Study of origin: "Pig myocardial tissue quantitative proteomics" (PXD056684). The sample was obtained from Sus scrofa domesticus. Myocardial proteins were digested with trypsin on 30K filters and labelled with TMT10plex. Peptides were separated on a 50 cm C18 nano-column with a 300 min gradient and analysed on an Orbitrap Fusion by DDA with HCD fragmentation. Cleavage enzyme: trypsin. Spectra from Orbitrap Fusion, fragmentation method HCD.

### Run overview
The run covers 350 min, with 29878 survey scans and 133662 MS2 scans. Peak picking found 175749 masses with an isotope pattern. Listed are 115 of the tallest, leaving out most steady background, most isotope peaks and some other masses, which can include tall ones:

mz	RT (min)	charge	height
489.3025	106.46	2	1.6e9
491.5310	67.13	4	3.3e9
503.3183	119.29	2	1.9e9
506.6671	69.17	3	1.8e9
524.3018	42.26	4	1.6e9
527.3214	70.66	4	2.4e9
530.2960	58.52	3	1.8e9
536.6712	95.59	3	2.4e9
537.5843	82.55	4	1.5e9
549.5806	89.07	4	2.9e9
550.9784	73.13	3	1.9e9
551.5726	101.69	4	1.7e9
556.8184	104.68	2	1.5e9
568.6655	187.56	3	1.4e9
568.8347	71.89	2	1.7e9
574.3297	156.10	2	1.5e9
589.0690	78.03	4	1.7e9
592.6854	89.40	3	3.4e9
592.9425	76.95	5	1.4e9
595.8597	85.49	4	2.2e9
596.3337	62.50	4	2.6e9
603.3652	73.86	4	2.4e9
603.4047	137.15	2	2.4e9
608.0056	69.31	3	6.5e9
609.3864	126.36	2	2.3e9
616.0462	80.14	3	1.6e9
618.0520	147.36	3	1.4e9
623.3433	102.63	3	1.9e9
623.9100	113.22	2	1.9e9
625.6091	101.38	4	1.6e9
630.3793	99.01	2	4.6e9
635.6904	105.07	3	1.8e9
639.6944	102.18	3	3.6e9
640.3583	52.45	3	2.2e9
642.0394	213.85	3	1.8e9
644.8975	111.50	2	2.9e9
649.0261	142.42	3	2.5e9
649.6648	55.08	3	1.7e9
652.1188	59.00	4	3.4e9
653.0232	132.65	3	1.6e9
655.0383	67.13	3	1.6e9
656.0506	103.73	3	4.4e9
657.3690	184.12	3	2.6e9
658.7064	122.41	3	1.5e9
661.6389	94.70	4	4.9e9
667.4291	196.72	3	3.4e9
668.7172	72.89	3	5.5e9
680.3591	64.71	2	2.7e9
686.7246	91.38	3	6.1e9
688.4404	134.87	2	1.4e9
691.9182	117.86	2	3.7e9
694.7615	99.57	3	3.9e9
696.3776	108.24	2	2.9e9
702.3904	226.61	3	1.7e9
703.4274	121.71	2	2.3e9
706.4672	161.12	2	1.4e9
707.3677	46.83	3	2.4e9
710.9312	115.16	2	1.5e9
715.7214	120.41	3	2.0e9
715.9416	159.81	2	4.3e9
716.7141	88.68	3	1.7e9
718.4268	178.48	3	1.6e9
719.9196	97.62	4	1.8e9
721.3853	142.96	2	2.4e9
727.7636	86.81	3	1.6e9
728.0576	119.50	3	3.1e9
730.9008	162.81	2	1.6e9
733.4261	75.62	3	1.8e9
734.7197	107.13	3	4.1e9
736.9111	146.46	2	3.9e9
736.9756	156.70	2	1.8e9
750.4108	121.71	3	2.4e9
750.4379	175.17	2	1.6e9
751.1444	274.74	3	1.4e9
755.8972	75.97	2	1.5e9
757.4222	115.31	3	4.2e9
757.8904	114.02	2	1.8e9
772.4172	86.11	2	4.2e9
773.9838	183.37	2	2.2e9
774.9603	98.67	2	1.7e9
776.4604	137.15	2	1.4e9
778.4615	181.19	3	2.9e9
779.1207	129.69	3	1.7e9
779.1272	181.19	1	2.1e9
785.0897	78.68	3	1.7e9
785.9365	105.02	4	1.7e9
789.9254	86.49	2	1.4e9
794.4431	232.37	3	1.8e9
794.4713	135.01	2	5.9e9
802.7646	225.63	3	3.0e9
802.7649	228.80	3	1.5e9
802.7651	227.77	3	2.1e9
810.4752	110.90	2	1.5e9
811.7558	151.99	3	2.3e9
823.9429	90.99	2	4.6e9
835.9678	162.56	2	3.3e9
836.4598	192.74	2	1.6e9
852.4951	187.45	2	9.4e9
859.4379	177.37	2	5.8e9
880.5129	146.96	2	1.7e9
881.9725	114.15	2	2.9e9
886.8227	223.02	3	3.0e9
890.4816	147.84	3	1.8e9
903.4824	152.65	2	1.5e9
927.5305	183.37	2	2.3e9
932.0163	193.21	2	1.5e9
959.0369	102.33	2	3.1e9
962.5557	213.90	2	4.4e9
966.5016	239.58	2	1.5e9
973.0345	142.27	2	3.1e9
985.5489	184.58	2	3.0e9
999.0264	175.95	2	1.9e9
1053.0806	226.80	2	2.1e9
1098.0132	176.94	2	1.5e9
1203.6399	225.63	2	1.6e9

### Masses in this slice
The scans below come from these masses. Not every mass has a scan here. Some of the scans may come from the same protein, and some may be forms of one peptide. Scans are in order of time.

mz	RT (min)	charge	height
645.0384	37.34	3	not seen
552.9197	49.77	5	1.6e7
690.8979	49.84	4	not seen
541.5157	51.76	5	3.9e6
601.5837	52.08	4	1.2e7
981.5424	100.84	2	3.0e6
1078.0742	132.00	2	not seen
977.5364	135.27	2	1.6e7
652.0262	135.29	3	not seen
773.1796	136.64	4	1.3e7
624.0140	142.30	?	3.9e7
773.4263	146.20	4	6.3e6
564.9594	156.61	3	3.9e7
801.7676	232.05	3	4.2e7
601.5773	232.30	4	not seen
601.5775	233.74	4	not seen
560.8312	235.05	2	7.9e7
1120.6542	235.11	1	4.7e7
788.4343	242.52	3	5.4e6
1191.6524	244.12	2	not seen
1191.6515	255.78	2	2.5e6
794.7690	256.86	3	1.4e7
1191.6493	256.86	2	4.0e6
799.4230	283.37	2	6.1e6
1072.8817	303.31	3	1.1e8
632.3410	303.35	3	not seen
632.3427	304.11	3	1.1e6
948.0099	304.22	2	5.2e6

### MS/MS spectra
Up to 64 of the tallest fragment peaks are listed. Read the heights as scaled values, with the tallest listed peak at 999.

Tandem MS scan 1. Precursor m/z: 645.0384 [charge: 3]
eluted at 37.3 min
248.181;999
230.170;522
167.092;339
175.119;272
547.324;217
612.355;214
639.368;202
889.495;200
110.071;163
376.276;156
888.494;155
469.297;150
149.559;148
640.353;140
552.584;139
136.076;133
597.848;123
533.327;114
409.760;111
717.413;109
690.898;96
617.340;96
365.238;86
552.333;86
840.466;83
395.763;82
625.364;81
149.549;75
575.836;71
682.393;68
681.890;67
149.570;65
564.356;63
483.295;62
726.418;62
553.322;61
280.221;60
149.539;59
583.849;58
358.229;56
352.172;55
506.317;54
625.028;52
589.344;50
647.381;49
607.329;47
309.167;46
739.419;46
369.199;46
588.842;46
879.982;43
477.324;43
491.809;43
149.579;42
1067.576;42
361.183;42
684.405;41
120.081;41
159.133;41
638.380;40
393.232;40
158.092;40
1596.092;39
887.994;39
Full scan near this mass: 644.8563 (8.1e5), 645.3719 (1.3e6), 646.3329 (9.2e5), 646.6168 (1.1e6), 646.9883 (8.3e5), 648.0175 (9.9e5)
Peptide call: (tmt)-K(tmt)GSSFQTVSALH(cam)R, 90%
Protein: Myosin-7 (MYH7, P79293)
Ions assigned:
110.071: imm. H
120.081: imm. F
158.092: y1-NH3
175.119: y1
230.170: intact tag
352.172: y2-NH3
369.199: y2
409.760: b4²⁺
483.295: b5²⁺
547.324: b6²⁺
553.322: y4
588.842: b7-H2O²⁺
589.344: b7-H2O²⁺+i
597.848: b7²⁺
638.380: b8-H2O²⁺
639.368: parent-NH3³⁺
640.353: y5
647.381: b8²⁺
681.890: b9-H2O²⁺
682.393: b9-H2O²⁺+i
690.898: b9²⁺
717.413: b10-H2O²⁺
726.418: b10²⁺
739.419: y6
840.466: y7

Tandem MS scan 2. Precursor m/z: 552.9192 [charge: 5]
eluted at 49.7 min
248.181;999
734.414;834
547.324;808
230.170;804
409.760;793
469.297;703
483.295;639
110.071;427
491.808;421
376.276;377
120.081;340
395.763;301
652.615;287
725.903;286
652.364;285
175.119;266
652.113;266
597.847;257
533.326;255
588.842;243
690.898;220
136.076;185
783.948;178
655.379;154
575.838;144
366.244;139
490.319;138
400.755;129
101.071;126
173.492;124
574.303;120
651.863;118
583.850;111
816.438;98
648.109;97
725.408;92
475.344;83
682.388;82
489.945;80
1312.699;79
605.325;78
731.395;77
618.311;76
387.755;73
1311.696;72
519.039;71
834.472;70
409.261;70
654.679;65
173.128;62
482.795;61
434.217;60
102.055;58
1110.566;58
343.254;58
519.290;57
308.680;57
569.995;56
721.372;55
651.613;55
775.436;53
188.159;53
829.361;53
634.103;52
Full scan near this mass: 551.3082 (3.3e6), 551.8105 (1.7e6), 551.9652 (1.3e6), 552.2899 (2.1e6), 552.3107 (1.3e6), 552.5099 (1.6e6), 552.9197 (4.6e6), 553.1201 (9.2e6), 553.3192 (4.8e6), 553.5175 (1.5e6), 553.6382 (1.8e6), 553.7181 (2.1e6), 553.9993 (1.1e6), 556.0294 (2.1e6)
Relative to scan 1, the neutral mass is about 827.47 Da heavier. Recurring here: that scan's b4²⁺, b5²⁺, b6²⁺, b7²⁺ and b9²⁺.
Peptide call: (tmt)-K(tmt)GSSFQTVSALH(cam)RENLNK(tmt), 65%
Protein: Myosin-7 (MYH7, P79293), if the peptide is right
Ions assigned:
101.071: imm. Q
102.055: imm. E
110.071: imm. H
120.081: imm. F
230.170: intact tag
366.244: b3²⁺
376.276: y1
400.755: b4-H2O²⁺
409.760: b4²⁺
483.295: b5²⁺
489.945: y10³⁺
490.319: y2
547.324: b6²⁺
588.842: b7-H2O²⁺
597.847: b7²⁺
655.379: y8²⁺
682.388: b9-NH3²⁺
690.898: b9²⁺
725.408: y10-H2O²⁺
725.903: y10-NH3²⁺
734.414: y10²⁺
775.436: y11-NH3²⁺
783.948: y11²⁺
834.472: y12²⁺

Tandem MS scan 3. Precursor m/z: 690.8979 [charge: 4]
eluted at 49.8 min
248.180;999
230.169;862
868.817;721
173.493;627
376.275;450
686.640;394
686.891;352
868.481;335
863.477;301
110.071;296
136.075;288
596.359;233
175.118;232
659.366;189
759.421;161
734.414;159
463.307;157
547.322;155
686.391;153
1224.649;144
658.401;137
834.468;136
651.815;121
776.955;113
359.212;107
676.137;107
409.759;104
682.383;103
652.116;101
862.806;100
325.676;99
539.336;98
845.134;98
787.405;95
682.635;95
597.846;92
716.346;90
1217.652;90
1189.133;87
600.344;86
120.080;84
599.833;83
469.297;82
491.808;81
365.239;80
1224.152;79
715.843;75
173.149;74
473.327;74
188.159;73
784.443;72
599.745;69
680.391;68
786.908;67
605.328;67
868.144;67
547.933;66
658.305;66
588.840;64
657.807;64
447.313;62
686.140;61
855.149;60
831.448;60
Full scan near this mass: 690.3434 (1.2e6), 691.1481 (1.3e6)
Peptide call: (tmt)-K(tmt)GSSFQTVSALH(cam)RENLNK(tmt), 40%
Protein: Myosin-7 (MYH7, P79293), if the peptide is right
Ions assigned:
110.071: imm. H
120.080: imm. F
230.169: intact tag
376.275: y1
409.759: b4²⁺
547.322: b6²⁺
588.840: b7-H2O²⁺
597.846: b7²⁺
682.383: b9-NH3²⁺
686.391: parent-H2O⁴⁺
686.640: parent-NH3⁴⁺
686.891: parent-NH3⁴⁺+i
734.414: y10²⁺
834.468: y12²⁺

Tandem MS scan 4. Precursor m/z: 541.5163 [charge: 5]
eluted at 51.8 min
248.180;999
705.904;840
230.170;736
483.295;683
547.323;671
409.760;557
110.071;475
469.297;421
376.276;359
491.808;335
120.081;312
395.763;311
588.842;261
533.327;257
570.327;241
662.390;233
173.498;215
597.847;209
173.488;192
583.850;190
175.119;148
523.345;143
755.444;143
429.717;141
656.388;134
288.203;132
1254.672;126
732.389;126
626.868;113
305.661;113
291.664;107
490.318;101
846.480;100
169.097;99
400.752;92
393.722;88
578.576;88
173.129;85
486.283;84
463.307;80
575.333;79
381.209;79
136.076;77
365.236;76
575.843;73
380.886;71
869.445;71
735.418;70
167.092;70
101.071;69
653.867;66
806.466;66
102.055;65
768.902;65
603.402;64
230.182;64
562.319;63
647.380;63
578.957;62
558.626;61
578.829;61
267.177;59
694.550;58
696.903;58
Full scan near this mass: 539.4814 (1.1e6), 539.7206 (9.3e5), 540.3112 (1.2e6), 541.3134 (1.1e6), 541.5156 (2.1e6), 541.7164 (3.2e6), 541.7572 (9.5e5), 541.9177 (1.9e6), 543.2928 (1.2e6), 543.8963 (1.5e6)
Compared with scan 1, this peptide measures about 770.45 Da heavier. Recurring here: scan 1's b4²⁺, b5²⁺, b6²⁺, b7²⁺ and b8²⁺.
Peptide call: (tmt)-K(tmt)GSSFQTVSALHRENLNK(tmt), 99%
Protein: Myosin-7 (MYH7, P79293)
Ions assigned:
101.071: imm. Q
102.055: imm. E
110.071: imm. H
120.081: imm. F
230.170: intact tag
376.276: y1
400.752: b4-H2O²⁺
409.760: b4²⁺
483.295: b5²⁺
490.318: y2
547.323: b6²⁺
570.327: y7²⁺
588.842: b7-H2O²⁺
597.847: b7²⁺
603.402: y3
626.868: y8²⁺
647.380: b8²⁺
662.390: y9²⁺
696.903: y10-H2O²⁺
705.904: y10²⁺
755.444: y11²⁺
846.480: y5

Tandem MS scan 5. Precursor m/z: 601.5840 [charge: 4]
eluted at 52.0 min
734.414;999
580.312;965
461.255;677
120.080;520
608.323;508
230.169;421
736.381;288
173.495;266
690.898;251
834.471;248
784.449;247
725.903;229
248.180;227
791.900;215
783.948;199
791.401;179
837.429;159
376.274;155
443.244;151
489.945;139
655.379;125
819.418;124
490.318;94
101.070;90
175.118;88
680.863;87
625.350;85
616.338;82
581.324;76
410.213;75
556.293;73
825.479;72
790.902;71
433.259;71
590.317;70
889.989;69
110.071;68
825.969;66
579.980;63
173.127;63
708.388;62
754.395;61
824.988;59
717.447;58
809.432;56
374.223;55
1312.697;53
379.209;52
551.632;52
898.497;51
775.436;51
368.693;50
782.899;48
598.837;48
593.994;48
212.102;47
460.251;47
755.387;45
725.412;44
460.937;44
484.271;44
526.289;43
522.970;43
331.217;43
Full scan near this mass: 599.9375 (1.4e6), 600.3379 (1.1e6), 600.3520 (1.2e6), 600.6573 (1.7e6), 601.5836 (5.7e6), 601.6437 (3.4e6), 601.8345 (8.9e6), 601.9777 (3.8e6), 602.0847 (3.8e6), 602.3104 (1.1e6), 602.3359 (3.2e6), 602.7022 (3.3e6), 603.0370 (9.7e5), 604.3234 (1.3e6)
Peptide call: (tmt)-GSSFQTVSALH(cam)RENLNK(tmt), 70%
Protein: Myosin-7 (MYH7, P79293), if the peptide is right
Ions assigned:
101.070: imm. Q
110.071: imm. H
120.080: imm. F
230.169: intact tag
374.223: b2
376.274: y1
379.209: internal ALH(cam)
433.259: a3
443.244: b3-H2O
460.937: y9³⁺
461.255: b3
489.945: y10³⁺
490.318: y2
522.970: y11³⁺
590.317: b4-H2O
598.837: y7²⁺
608.323: b4
655.379: y8²⁺
690.898: y9²⁺
708.388: a5
717.447: y4
725.412: y10-H2O²⁺
725.903: y10-NH3²⁺
734.414: y10²⁺
736.381: b5
775.436: y11-NH3²⁺
783.948: y11²⁺
784.449: y11²⁺+i
809.432: a6
819.418: b6-H2O
834.471: y12²⁺
837.429: b6
889.989: y13-NH3²⁺
898.497: y13²⁺

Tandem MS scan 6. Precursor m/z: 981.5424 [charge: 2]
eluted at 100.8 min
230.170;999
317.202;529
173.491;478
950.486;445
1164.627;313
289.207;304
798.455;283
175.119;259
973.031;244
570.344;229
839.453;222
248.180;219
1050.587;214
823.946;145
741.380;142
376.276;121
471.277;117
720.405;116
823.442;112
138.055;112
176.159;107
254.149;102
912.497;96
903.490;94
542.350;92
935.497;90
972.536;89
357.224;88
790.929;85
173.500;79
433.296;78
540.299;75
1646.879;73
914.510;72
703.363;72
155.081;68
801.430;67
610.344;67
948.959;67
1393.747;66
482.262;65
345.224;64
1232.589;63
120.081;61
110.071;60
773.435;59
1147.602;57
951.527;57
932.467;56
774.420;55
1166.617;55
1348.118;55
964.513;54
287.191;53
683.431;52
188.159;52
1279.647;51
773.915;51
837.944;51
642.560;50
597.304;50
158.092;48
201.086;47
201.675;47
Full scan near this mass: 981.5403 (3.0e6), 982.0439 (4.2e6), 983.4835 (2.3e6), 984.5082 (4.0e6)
Peptide call: (tmt)-SPGVIDNPLVMH(cam)QLR, 75%
Protein: Myosin-7 (MYH7, P79293), if the peptide is right
Ions assigned:
110.071: imm. H
158.092: y1-NH3
175.119: y1
230.170: intact tag
254.149: internal PGV
289.207: a1
317.202: b1
471.277: b3
482.262: internal PGVID
542.350: a4
570.344: b4
610.344: y4
683.431: b5
741.380: y5
773.915: b12²⁺
774.420: b12²⁺+i
798.455: b6
823.442: y14²⁺
823.946: y14²⁺+i
837.944: b13²⁺
912.497: b7
972.536: parent-H2O²⁺
973.031: parent-NH3²⁺
1050.587: y8
1147.602: y9-NH3
1164.627: y9
1279.647: y10

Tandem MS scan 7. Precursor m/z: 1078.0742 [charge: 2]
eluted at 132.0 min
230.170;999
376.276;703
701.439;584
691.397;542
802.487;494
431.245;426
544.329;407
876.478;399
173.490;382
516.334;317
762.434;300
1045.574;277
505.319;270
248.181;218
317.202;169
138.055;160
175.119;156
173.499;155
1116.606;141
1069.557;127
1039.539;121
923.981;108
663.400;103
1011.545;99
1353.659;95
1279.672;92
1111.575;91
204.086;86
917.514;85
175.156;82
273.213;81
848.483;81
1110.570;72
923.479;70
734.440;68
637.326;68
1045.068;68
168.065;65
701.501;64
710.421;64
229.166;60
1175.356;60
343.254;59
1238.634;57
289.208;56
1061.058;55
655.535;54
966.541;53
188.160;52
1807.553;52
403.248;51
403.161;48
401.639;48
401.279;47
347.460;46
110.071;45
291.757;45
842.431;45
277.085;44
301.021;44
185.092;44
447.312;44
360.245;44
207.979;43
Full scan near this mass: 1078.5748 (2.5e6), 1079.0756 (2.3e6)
Peptide call: (tmt)-SNLFANYAGADTPVEK(tmt), 99%
Protein: Myosin-7 (MYH7, P79293)
Ions assigned:
230.170: intact tag
289.208: a1
317.202: b1
376.276: y1
403.248: a2
431.245: b2
505.319: y2
516.334: a3
544.329: b3
663.400: a4
691.397: b4
701.439: y4
734.440: a5
762.434: b5
802.487: y5
848.483: a6
876.478: b6
917.514: y6
1011.545: a7
1039.539: b7
1045.574: y8
1069.557: parent-NH3²⁺
1110.570: b8
1111.575: b8+i
1116.606: y9
1238.634: b10
1279.672: y10
1353.659: b11

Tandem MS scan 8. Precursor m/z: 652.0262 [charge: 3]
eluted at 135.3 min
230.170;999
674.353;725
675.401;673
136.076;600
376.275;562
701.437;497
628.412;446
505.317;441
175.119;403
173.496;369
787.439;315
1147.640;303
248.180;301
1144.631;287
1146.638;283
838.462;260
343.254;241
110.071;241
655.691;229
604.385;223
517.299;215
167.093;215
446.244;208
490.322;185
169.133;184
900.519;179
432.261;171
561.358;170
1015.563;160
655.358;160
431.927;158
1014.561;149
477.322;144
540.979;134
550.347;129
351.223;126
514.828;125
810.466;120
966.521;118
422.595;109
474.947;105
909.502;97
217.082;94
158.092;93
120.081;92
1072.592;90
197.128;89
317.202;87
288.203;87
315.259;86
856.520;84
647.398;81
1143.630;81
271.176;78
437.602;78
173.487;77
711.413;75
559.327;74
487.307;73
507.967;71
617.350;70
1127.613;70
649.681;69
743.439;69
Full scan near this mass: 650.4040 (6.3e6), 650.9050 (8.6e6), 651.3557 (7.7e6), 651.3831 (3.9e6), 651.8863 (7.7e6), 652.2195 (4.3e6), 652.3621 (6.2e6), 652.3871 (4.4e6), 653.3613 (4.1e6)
Relative to scan 7, this peptide measures about 201.08 Da lighter. Recurring here: that scan's y1, y2 and y4. Moved by the same mass: scan 7's b3 to 343.254 (b1 here), b4 to 490.322 (b2 here), b5 to 561.358 (b3 here), b6 to 675.401 (b4 here), b7 to 838.462 (b5 here).
Peptide call: (tmt)-LFANYAGADTPVEK(tmt), 99%
Protein: Myosin-7 (MYH7, P79293)
Ions assigned:
120.081: imm. F
136.076: imm. Y
230.170: intact tag
315.259: a1
343.254: b1
351.223: y4²⁺
376.275: y1
487.307: y2-H2O
490.322: b2
505.317: y2
561.358: b3
604.385: y3
675.401: b4
701.437: y4
810.466: a5
838.462: b5
909.502: b6
966.521: b7

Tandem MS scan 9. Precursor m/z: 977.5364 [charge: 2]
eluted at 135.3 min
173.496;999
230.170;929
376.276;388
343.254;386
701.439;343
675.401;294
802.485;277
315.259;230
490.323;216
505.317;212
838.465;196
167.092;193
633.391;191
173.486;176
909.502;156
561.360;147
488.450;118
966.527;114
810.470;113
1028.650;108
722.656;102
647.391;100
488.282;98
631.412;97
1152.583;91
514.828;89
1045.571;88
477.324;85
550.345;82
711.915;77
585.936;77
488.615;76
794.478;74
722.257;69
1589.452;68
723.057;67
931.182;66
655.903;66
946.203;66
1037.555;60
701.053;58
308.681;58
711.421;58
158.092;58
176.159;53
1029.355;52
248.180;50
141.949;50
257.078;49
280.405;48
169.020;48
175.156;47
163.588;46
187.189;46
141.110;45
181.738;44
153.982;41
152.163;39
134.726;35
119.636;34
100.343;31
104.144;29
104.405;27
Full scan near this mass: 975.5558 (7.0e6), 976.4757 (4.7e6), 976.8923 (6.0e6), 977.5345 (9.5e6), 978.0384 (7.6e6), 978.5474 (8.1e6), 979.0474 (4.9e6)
The same neutral mass as scan 8, at another charge and at about the same time. Recurring here: that scan's b3, b4, b5, b6, b7, y1, y2 and y4.
Peptide call: (tmt)-LFANYAGADTPVEK(tmt), 99%
Protein: Myosin-7 (MYH7, P79293)
Ions assigned:
230.170: intact tag
315.259: a1
343.254: b1
376.276: y1
490.323: b2
505.317: y2
561.360: b3
675.401: b4
701.439: y4
802.485: y5
810.470: a5
838.465: b5
909.502: b6
966.527: b7
1037.555: b8
1045.571: y8
1152.583: b9

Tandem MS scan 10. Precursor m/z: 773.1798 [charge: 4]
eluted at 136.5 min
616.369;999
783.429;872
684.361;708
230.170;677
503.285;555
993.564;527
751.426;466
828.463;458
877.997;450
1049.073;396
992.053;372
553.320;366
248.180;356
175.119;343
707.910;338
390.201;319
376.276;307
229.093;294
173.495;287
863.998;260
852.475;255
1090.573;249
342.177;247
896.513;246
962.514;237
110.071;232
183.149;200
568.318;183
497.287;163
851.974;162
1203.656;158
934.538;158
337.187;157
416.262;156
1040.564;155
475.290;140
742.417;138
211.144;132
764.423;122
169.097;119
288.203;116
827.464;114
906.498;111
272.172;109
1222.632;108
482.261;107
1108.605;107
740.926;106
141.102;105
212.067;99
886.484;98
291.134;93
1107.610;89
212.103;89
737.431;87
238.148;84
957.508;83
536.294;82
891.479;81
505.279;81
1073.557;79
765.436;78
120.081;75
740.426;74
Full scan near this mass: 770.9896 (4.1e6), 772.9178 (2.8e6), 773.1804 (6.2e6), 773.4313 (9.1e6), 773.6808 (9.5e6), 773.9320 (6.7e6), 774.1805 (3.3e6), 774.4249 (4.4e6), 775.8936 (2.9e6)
Peptide call: (tmt)-C(cam)IIPNETK(tmt)SPGVIDNPLVMHQLR, 99%
Protein: Myosin-7 (MYH7, P79293)
Ions assigned:
110.071: imm. H
175.119: y1
183.149: internal IP-CO
211.144: internal IP
212.103: internal PN
230.170: intact tag
288.203: y2
390.201: b1
416.262: y3
475.290: a2
482.261: internal PGVID
497.287: y8²⁺
503.285: b2
536.294: y4-NH3
553.320: y4
616.369: b3
684.361: y5
707.910: b8²⁺
742.417: b9-H2O²⁺
751.426: b9²⁺
783.429: y6
827.464: b5
828.463: b11²⁺
877.997: b12²⁺
886.484: internal PNETK(tmt)S
896.513: y7
934.538: b13²⁺
992.053: b14²⁺
993.564: y8
1040.564: b15-NH3²⁺
1049.073: b15²⁺
1090.573: y9-NH3
1107.610: y9
1108.605: y9+i
1222.632: y10

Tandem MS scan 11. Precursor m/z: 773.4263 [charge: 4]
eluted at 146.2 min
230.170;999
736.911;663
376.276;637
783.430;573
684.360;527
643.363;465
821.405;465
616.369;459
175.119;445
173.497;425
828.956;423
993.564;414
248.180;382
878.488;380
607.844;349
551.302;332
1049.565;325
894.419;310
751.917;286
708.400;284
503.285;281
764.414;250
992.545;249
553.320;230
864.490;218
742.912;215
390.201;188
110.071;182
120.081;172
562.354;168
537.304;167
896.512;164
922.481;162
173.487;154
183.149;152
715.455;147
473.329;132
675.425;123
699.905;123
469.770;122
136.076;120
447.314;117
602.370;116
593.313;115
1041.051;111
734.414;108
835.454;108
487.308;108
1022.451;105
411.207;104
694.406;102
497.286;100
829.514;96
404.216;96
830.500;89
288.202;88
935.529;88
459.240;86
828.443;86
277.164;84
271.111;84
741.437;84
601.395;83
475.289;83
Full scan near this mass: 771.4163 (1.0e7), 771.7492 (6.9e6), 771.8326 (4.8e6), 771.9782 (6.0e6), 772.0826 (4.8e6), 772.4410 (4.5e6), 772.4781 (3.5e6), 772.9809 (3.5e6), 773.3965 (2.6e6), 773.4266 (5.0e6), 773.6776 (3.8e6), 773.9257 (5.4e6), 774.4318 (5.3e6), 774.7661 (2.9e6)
Compared with scan 10, this peptide measures about 0.99 Da heavier. The peaks in common include that scan's y1, y2, y4, y5, y6, y7, y8 and y8²⁺. Shifted by that mass, divided by the ion's charge: that scan's b5 to 828.443, b8²⁺ to 708.400, b9²⁺ to 751.917, b11²⁺ to 828.956, b12²⁺ to 878.488.
Peptide call: (tmt)-C(cam)IIPN(deam)ETK(tmt)SPGVIDNPLVMHQLR, 95%
Protein: Myosin-7 (MYH7, P79293)
Ions assigned:
110.071: imm. H
175.119: y1
230.170: intact tag
277.164: y4²⁺
288.202: y2
390.201: b1
475.289: a2
497.286: y8²⁺
503.285: b2
553.320: y4
616.369: b3
684.360: y5
708.400: b8²⁺
742.912: b9-H2O²⁺
751.917: b9²⁺
783.430: y6
828.443: b5
828.956: b11²⁺
878.488: b12²⁺
896.512: y7
992.545: b14²⁺
993.564: y8
1041.051: b15-NH3²⁺
1049.565: b15²⁺

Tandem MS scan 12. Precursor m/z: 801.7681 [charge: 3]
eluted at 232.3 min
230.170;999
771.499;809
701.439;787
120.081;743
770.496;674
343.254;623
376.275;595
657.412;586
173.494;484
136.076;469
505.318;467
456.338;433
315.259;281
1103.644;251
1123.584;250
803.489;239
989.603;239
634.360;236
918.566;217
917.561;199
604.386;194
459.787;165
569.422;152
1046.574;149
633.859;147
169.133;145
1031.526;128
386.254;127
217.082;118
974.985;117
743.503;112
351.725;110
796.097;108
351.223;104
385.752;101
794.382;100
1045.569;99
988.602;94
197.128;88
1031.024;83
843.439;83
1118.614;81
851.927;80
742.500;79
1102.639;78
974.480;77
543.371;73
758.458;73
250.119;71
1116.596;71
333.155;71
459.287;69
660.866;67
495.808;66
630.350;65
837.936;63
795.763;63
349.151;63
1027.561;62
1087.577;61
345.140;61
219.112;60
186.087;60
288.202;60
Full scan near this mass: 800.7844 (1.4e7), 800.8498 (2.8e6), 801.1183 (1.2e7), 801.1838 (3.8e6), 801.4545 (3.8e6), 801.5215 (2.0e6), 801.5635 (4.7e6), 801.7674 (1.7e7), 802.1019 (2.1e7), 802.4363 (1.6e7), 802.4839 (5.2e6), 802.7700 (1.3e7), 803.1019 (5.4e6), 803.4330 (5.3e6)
Peptide call: unknown

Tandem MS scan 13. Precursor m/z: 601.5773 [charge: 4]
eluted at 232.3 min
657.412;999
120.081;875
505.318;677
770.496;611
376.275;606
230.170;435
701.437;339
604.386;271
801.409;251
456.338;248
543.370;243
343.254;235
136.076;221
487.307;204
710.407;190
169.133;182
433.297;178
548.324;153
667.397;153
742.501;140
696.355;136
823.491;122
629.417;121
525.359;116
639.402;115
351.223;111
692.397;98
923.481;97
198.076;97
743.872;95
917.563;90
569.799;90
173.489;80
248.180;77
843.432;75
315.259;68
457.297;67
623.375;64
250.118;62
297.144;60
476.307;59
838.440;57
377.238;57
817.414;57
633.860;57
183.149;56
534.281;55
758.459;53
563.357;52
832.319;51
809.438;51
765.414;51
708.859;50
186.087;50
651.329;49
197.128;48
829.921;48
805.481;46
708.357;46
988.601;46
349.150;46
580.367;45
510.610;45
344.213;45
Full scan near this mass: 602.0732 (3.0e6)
Compared with scan 7, the neutral mass is about 248.15 Da heavier. The peaks in common include that scan's y1, y2 and y4.
Peptide call: (tmt)-LLSNLFANYAGADTPVEK(tmt) and a sodium ion in place of a proton (+21.982 Da), position not fixed by the fragments, 90%
Protein: Myosin-7 (MYH7, P79293)
Ions assigned:
120.081: imm. F
136.076: imm. Y
169.133: internal PV-CO
186.087: internal AN
197.128: internal PV
230.170: intact tag
315.259: a1
343.254: b1
349.150: internal ANY
351.223: y4²⁺
376.275: y1
456.338: b2
487.307: y2-H2O
505.318: y2
525.359: b3-H2O
534.281: y8²⁺
543.370: b3
569.799: y9²⁺
604.386: y3
629.417: a4
639.402: b4-H2O
651.329: y10²⁺
657.412: b4
701.437: y4
708.357: y11²⁺
708.859: y11²⁺+i
742.501: a5
743.872: y12²⁺
770.496: b5
917.563: b6
988.601: b7

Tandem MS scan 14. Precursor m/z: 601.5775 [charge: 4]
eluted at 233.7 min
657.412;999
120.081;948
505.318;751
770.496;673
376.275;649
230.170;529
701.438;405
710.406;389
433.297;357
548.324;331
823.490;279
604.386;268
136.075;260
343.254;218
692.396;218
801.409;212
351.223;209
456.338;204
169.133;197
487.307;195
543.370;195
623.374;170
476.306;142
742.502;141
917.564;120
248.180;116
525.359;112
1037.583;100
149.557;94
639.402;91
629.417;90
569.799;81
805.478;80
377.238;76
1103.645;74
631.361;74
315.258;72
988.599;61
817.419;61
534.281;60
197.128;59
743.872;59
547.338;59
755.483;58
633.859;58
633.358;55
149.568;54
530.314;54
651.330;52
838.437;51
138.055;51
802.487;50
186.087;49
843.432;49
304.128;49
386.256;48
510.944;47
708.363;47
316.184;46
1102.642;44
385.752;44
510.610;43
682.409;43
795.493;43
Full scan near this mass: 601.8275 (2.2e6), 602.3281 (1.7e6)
Same precursor as scan 13. Shared peaks include that scan's y2, y3, y4, y4²⁺, y8²⁺, y9²⁺, y10²⁺ and y12²⁺.
Peptide call: (tmt)-LLSNLFANYAGADTPVEK(tmt) with a sodium ion in place of a proton (+21.982 Da); the site is not settled, 90%
Protein: Myosin-7 (MYH7, P79293)
Ions assigned:
120.081: imm. F
136.075: imm. Y
169.133: internal PV-CO
186.087: internal AN
197.128: internal PV
230.170: intact tag
315.258: a1
343.254: b1
351.223: y4²⁺
376.275: y1
456.338: b2
487.307: y2-H2O
505.318: y2
525.359: b3-H2O
534.281: y8²⁺
543.370: b3
569.799: y9²⁺
604.386: y3
629.417: a4
639.402: b4-H2O
651.330: y10²⁺
657.412: b4
701.438: y4
742.502: a5
743.872: y12²⁺
770.496: b5
802.487: y5
917.564: b6
988.599: b7
1102.642: b8

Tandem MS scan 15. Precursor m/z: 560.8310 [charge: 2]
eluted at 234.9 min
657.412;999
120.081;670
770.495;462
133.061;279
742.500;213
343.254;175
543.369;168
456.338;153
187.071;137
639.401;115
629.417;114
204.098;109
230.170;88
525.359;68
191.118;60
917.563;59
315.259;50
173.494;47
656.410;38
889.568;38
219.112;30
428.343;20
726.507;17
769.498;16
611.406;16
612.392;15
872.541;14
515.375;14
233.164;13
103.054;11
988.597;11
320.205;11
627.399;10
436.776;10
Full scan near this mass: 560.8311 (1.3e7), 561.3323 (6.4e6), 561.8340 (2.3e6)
Relative to scan 13, this peptide measures about 1282.63 Da lighter. Shared peaks include scan 13's b1, b2, b3, b4, b5, b6 and b7.
Peptide call: (tmt)-LLSNLFAN, 99%
Protein: Myosin-7 (MYH7, P79293)
Ions assigned:
120.081: imm. F
133.061: y1
187.071: y2-NH3
191.118: internal FA-CO
204.098: y2
219.112: internal FA
230.170: intact tag
315.259: a1
343.254: b1
428.343: a2
456.338: b2
515.375: a3
525.359: b3-H2O
543.369: b3
629.417: a4
639.401: b4-H2O
657.412: b4
742.500: a5
770.495: b5
889.568: a6
917.563: b6
988.597: b7

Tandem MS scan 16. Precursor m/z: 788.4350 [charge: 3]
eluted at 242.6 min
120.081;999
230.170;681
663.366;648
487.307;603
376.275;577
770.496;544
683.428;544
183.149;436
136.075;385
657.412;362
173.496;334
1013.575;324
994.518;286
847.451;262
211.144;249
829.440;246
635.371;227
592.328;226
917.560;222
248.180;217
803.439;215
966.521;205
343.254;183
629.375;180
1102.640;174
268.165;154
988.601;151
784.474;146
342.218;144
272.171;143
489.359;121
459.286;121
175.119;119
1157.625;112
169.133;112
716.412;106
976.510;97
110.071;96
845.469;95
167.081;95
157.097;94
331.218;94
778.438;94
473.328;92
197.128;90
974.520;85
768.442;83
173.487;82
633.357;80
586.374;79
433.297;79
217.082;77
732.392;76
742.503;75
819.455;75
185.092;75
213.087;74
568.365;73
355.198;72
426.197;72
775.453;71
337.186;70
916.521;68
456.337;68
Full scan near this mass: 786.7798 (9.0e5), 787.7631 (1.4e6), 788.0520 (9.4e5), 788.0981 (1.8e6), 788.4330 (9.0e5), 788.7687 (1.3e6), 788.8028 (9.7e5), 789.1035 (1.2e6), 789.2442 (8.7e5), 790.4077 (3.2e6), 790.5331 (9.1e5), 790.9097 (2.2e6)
Relative to scan 13, this peptide measures about 40.00 Da lighter. The peaks in common include that scan's b1, b2, b4, b5, b6, b7 and y1.
Peptide call: (tmt)-LLSNLFANYAGADTPVE(-h2o)K(tmt), 90%
Protein: Myosin-7 (MYH7, P79293)
Ions assigned:
120.081: imm. F
136.075: imm. Y
169.133: internal PV-CO
197.128: internal PV
217.082: internal DT
230.170: intact tag
342.218: y4²⁺
343.254: b1
376.275: y1
456.337: b2
487.307: y2
568.365: y3-H2O
586.374: y3
657.412: b4
683.428: y4
742.503: a5
770.496: b5
784.474: y5
917.560: b6
988.601: b7
1102.640: b8

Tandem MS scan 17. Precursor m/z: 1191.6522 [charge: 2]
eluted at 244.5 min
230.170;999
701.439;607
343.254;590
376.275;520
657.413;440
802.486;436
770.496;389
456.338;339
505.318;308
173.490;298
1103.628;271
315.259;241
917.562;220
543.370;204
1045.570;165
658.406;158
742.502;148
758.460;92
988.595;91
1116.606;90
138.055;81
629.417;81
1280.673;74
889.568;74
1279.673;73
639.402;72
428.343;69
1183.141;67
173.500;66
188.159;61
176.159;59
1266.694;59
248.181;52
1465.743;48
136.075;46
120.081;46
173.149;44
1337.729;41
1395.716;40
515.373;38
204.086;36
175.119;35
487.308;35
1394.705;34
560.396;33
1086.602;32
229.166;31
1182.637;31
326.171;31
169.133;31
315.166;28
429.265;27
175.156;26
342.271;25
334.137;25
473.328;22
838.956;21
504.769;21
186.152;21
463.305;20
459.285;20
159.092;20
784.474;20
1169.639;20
Compared with scan 16, the neutral mass is about 19.01 Da heavier. Shared peaks include that scan's b1, b2, b4, b5, b6, b7 and y1.
Peptide call: (tmt)-LLSNLFAN(deam)YAGADTPVEK(tmt), 99%
Protein: Myosin-7 (MYH7, P79293)
Ions assigned:
120.081: imm. F
136.075: imm. Y
230.170: intact tag
315.166: internal LSN
315.259: a1
326.171: internal PVE
334.137: internal FAN(deam)
343.254: b1
376.275: y1
428.343: a2
456.338: b2
487.308: y2-H2O
505.318: y2
515.373: a3
543.370: b3
629.417: a4
639.402: b4-H2O
657.413: b4
701.439: y4
742.502: a5
770.496: b5
784.474: y5-H2O
802.486: y5
889.568: a6
917.562: b6
988.595: b7
1045.570: y8
1086.602: b8-NH3
1103.628: b8
1116.606: y9
1182.637: parent-H2O²⁺
1183.141: parent-NH3²⁺
1266.694: b9
1279.673: y10
1280.673: y10+i
1337.729: b10
1394.705: y11
1395.716: y11+i
1465.743: y12

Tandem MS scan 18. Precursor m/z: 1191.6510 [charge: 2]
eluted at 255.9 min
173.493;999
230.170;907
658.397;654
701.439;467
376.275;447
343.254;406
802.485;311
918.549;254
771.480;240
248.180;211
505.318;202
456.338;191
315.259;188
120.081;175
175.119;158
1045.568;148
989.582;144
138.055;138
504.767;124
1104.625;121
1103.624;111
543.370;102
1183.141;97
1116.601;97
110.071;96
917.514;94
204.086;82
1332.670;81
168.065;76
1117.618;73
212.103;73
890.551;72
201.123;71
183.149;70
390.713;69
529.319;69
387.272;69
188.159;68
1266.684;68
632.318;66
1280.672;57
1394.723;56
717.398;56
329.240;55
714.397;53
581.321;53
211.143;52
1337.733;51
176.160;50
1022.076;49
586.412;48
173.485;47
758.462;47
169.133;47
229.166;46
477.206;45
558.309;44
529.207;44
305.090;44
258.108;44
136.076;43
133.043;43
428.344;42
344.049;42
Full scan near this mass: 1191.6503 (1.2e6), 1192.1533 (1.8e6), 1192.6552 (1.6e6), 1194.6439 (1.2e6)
Same precursor as scan 17, but 11 min later. A modification may sit on another residue here, which would move the fragments between the two sites. Recurring here: scan 17's b9, b10, y1, y2, y4, y5, y8 and y9.
Peptide call: (tmt)-LLSN(deam)LFANYAGADTPVEK(tmt), 99%
Protein: Myosin-7 (MYH7, P79293)
Ions assigned:
120.081: imm. F
136.076: imm. Y
201.123: internal LS
230.170: intact tag
315.259: a1
343.254: b1
376.275: y1
428.344: a2
456.338: b2
505.318: y2
543.370: b3
658.397: b4
701.439: y4
771.480: b5
802.485: y5
890.551: a6
917.514: y6
918.549: b6
989.582: b7
1045.568: y8
1103.624: b8
1104.625: b8+i
1116.601: y9
1183.141: parent-NH3²⁺
1266.684: b9
1337.733: b10

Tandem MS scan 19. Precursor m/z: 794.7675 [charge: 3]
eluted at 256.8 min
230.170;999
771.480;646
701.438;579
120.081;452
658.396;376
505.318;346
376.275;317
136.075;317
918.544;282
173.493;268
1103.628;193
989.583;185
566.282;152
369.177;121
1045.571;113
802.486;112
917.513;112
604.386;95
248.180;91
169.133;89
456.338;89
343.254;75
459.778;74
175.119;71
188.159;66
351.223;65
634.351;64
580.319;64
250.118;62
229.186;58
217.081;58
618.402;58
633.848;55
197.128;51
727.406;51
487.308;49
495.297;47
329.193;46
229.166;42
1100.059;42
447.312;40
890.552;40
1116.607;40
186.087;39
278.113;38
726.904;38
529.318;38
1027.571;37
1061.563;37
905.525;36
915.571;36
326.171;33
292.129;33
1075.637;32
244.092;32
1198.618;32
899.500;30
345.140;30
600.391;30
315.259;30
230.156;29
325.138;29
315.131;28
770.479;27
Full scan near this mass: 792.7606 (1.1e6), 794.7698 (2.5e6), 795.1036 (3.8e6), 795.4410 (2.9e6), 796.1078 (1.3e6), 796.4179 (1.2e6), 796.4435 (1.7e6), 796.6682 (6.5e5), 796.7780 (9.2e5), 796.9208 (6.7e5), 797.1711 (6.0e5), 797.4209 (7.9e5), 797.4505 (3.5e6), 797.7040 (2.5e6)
The same neutral mass as scan 18, at another charge. The peaks in common include that scan's b8, y1, y2, y4, y5, y6, y8 and y9.
Peptide call: (tmt)-LLSN(deam)LFANYAGADTPVEK(tmt), 98%
Protein: Myosin-7 (MYH7, P79293)
Ions assigned:
120.081: imm. F
136.075: imm. Y
169.133: internal PV-CO
186.087: internal AN
197.128: internal PV
217.081: internal DT
230.170: intact tag
244.092: internal GAD
250.118: internal NY-CO
278.113: internal NY
292.129: internal YAG
315.131: internal AGAD
315.259: a1
326.171: internal PVE
343.254: b1
345.140: internal GADT
351.223: y4²⁺
376.275: y1
456.338: b2
487.308: y2-H2O
505.318: y2
604.386: y3
658.396: b4
701.438: y4
771.480: b5
802.486: y5
890.552: a6
899.500: y6-H2O
917.513: y6
918.544: b6
989.583: b7
1045.571: y8
1075.637: a8
1103.628: b8
1116.607: y9

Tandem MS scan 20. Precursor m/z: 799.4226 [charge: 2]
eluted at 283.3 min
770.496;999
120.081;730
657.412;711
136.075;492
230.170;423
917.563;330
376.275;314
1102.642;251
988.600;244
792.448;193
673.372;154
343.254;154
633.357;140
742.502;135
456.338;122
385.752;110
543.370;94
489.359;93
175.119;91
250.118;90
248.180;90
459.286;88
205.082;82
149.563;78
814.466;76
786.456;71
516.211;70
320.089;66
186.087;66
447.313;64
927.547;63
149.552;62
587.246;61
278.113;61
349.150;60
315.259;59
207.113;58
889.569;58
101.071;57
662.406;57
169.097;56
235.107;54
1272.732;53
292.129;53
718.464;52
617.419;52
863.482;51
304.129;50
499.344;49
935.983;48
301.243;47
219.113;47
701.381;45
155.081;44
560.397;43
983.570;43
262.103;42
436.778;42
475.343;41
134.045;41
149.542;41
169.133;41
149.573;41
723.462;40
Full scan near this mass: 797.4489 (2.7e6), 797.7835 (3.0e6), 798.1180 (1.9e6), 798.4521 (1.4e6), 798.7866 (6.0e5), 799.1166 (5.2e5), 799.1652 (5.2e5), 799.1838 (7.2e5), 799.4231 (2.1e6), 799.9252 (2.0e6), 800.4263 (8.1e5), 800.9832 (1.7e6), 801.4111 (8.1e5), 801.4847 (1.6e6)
Against scan 15, the neutral mass is about 477.18 Da heavier. The peaks in common include scan 15's b1, b2, b3, b4, b5, b6 and b7.
Peptide call: (tmt)-LLSNLFANYAGAD, 99%
Protein: Myosin-7 (MYH7, P79293)
Ions assigned:
120.081: imm. F
134.045: y1
136.075: imm. Y
186.087: internal AN
205.082: y2
207.113: internal YA-CO
219.113: internal FA
230.170: intact tag
235.107: internal YA
250.118: internal NY-CO
262.103: y3
278.113: internal NY
292.129: internal YAG
315.259: a1
343.254: b1
349.150: internal ANY
456.338: b2
543.370: b3
657.412: b4
742.502: a5
770.496: b5
889.569: a6
917.563: b6
988.600: b7
1102.642: b8

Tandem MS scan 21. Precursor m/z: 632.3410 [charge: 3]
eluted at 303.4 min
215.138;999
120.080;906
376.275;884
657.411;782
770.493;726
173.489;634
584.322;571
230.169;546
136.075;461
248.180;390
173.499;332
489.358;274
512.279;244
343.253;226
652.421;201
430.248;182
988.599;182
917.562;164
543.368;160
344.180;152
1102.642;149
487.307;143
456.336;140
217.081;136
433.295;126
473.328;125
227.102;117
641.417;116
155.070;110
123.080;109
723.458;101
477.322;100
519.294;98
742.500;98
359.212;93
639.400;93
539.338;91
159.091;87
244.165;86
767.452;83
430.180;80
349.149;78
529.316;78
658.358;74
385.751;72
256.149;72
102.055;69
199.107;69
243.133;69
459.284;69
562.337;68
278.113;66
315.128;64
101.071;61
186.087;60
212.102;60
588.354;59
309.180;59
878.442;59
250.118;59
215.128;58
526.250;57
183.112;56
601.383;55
Relative to scan 20, this peptide measures about 297.17 Da heavier. The peaks in common include that scan's b1, b2, b3, b4, b5, b6, b7 and b8.
Peptide call: (tmt)-LLSNLFANYAGADTPV, 99%
Protein: Myosin-7 (MYH7, P79293)
Ions assigned:
120.080: imm. F
136.075: imm. Y
215.138: y2
230.169: intact tag
315.128: internal AGAD
343.253: b1
349.149: internal ANY
456.336: b2
543.368: b3
639.400: b4-H2O
657.411: b4
742.500: a5
770.493: b5
917.562: b6
988.599: b7
1102.642: b8

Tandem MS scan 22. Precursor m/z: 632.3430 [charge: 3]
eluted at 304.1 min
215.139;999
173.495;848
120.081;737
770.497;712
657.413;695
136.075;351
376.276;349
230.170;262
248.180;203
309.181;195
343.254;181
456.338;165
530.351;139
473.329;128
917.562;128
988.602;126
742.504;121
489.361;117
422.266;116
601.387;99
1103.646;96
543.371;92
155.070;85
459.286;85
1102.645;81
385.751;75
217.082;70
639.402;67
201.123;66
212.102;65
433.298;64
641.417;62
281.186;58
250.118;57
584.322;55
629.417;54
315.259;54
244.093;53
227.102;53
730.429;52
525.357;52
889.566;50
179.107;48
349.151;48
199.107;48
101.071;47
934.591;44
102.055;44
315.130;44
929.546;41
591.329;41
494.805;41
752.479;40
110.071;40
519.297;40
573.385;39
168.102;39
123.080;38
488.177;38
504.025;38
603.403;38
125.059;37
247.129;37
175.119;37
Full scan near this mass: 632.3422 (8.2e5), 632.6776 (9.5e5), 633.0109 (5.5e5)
The same precursor as scan 21. Shared peaks include that scan's b2, b3, b4, b5, b6, b7, b8 and y2.
Peptide call: (tmt)-LLSNLFANYAGADTPV, 99%
Protein: Myosin-7 (MYH7, P79293)
Ions assigned:
120.081: imm. F
136.075: imm. Y
199.107: internal TP
201.123: internal LS
215.139: y2
217.082: internal DT
230.170: intact tag
244.093: internal GAD
315.130: internal AGAD
315.259: a1
343.254: b1
349.151: internal ANY
456.338: b2
525.357: b3-H2O
543.371: b3
629.417: a4
639.402: b4-H2O
657.413: b4
742.504: a5
752.479: b5-H2O
770.497: b5
889.566: a6
917.562: b6
988.602: b7
1102.645: b8
1103.646: b8+i

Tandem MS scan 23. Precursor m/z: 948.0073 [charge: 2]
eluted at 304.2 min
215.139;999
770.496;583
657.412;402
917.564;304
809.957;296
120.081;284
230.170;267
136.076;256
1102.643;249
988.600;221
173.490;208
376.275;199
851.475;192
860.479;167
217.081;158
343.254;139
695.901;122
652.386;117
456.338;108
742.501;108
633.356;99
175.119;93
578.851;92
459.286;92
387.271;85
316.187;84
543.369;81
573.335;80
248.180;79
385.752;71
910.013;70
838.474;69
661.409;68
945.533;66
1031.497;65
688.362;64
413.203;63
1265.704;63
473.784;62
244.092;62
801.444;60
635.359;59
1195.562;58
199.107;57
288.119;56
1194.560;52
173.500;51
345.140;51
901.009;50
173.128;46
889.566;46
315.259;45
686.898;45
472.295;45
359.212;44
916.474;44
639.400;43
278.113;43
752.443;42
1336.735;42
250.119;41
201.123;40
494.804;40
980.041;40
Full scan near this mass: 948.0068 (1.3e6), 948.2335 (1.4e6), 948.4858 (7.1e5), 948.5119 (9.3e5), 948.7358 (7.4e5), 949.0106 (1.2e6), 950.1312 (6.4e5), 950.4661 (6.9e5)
The same neutral mass as scan 21, in a different charge state. The peaks in common include that scan's b2, b3, b4, b5, b6, b7, b8 and y2.
Peptide call: (tmt)-LLSNLFANYAGADTPV, 99%
Protein: Myosin-7 (MYH7, P79293)
Ions assigned:
120.081: imm. F
136.076: imm. Y
173.128: internal LS-CO
199.107: internal TP
201.123: internal LS
215.139: y2
217.081: internal DT
230.170: intact tag
244.092: internal GAD
250.119: internal NY-CO
278.113: internal NY
288.119: internal ADT
315.259: a1
316.187: y3
343.254: b1
345.140: internal GADT
413.203: y4-H2O
456.338: b2
543.369: b3
639.400: b4-H2O
657.412: b4
742.501: a5
770.496: b5
889.566: a6
917.564: b6
988.600: b7
1102.643: b8
1265.704: b9
1336.735: b10

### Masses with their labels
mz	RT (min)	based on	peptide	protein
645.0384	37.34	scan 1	(tmt)-K(tmt)GSSFQTVSALH(cam)R	MYH7
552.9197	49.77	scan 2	(tmt)-K(tmt)GSSFQTVSALH(cam)RENLNK(tmt) (uncertain)	MYH7, if the peptide is right
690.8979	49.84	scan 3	(tmt)-K(tmt)GSSFQTVSALH(cam)RENLNK(tmt) (only a guess)	MYH7, if the peptide is right
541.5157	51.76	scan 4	(tmt)-K(tmt)GSSFQTVSALHRENLNK(tmt)	MYH7
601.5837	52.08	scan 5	(tmt)-GSSFQTVSALH(cam)RENLNK(tmt) (uncertain)	MYH7, if the peptide is right
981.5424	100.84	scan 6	(tmt)-SPGVIDNPLVMH(cam)QLR (uncertain)	MYH7, if the peptide is right
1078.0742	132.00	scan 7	(tmt)-SNLFANYAGADTPVEK(tmt)	MYH7
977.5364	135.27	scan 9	(tmt)-LFANYAGADTPVEK(tmt)	MYH7
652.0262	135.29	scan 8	(tmt)-LFANYAGADTPVEK(tmt)	MYH7
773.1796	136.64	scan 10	(tmt)-C(cam)IIPNETK(tmt)SPGVIDNPLVMHQLR	MYH7
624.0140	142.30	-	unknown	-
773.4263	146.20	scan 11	(tmt)-C(cam)IIPN(deam)ETK(tmt)SPGVIDNPLVMHQLR	MYH7
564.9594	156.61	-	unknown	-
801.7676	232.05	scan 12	unknown	-
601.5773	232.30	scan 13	(tmt)-LLSNLFANYAGADTPVEK(tmt) with a sodium ion in place of a proton (+21.982 Da) (unlocalised)	MYH7
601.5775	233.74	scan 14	(tmt)-LLSNLFANYAGADTPVEK(tmt) with a sodium ion in place of a proton (+21.982 Da) (unlocalised)	MYH7
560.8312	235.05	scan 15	(tmt)-LLSNLFAN	MYH7
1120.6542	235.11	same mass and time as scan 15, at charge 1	(tmt)-LLSNLFAN	MYH7
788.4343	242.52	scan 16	(tmt)-LLSNLFANYAGADTPVE(-h2o)K(tmt)	MYH7
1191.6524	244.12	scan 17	(tmt)-LLSNLFAN(deam)YAGADTPVEK(tmt)	MYH7
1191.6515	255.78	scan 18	(tmt)-LLSN(deam)LFANYAGADTPVEK(tmt)	MYH7
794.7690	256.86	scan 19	(tmt)-LLSN(deam)LFANYAGADTPVEK(tmt)	MYH7
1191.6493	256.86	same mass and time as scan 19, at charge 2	(tmt)-LLSN(deam)LFANYAGADTPVEK(tmt)	MYH7
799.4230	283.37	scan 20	(tmt)-LLSNLFANYAGAD	MYH7
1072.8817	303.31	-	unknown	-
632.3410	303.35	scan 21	(tmt)-LLSNLFANYAGADTPV	MYH7
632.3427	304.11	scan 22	(tmt)-LLSNLFANYAGADTPV	MYH7
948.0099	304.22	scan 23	(tmt)-LLSNLFANYAGADTPV	MYH7

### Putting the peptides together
- Scans 1, 4, 7, 8, 9, 10, 11, 13, 14, 15, 16, 17, 18, 19, 20, 21, 22 and 23: 9 peptides of Myosin-7 (MYH7, P79293). These scans cover residues 616-633, 640-657 and 672-694 of its 1935 residues. Scans 2, 3, 5 and 6 may belong here too.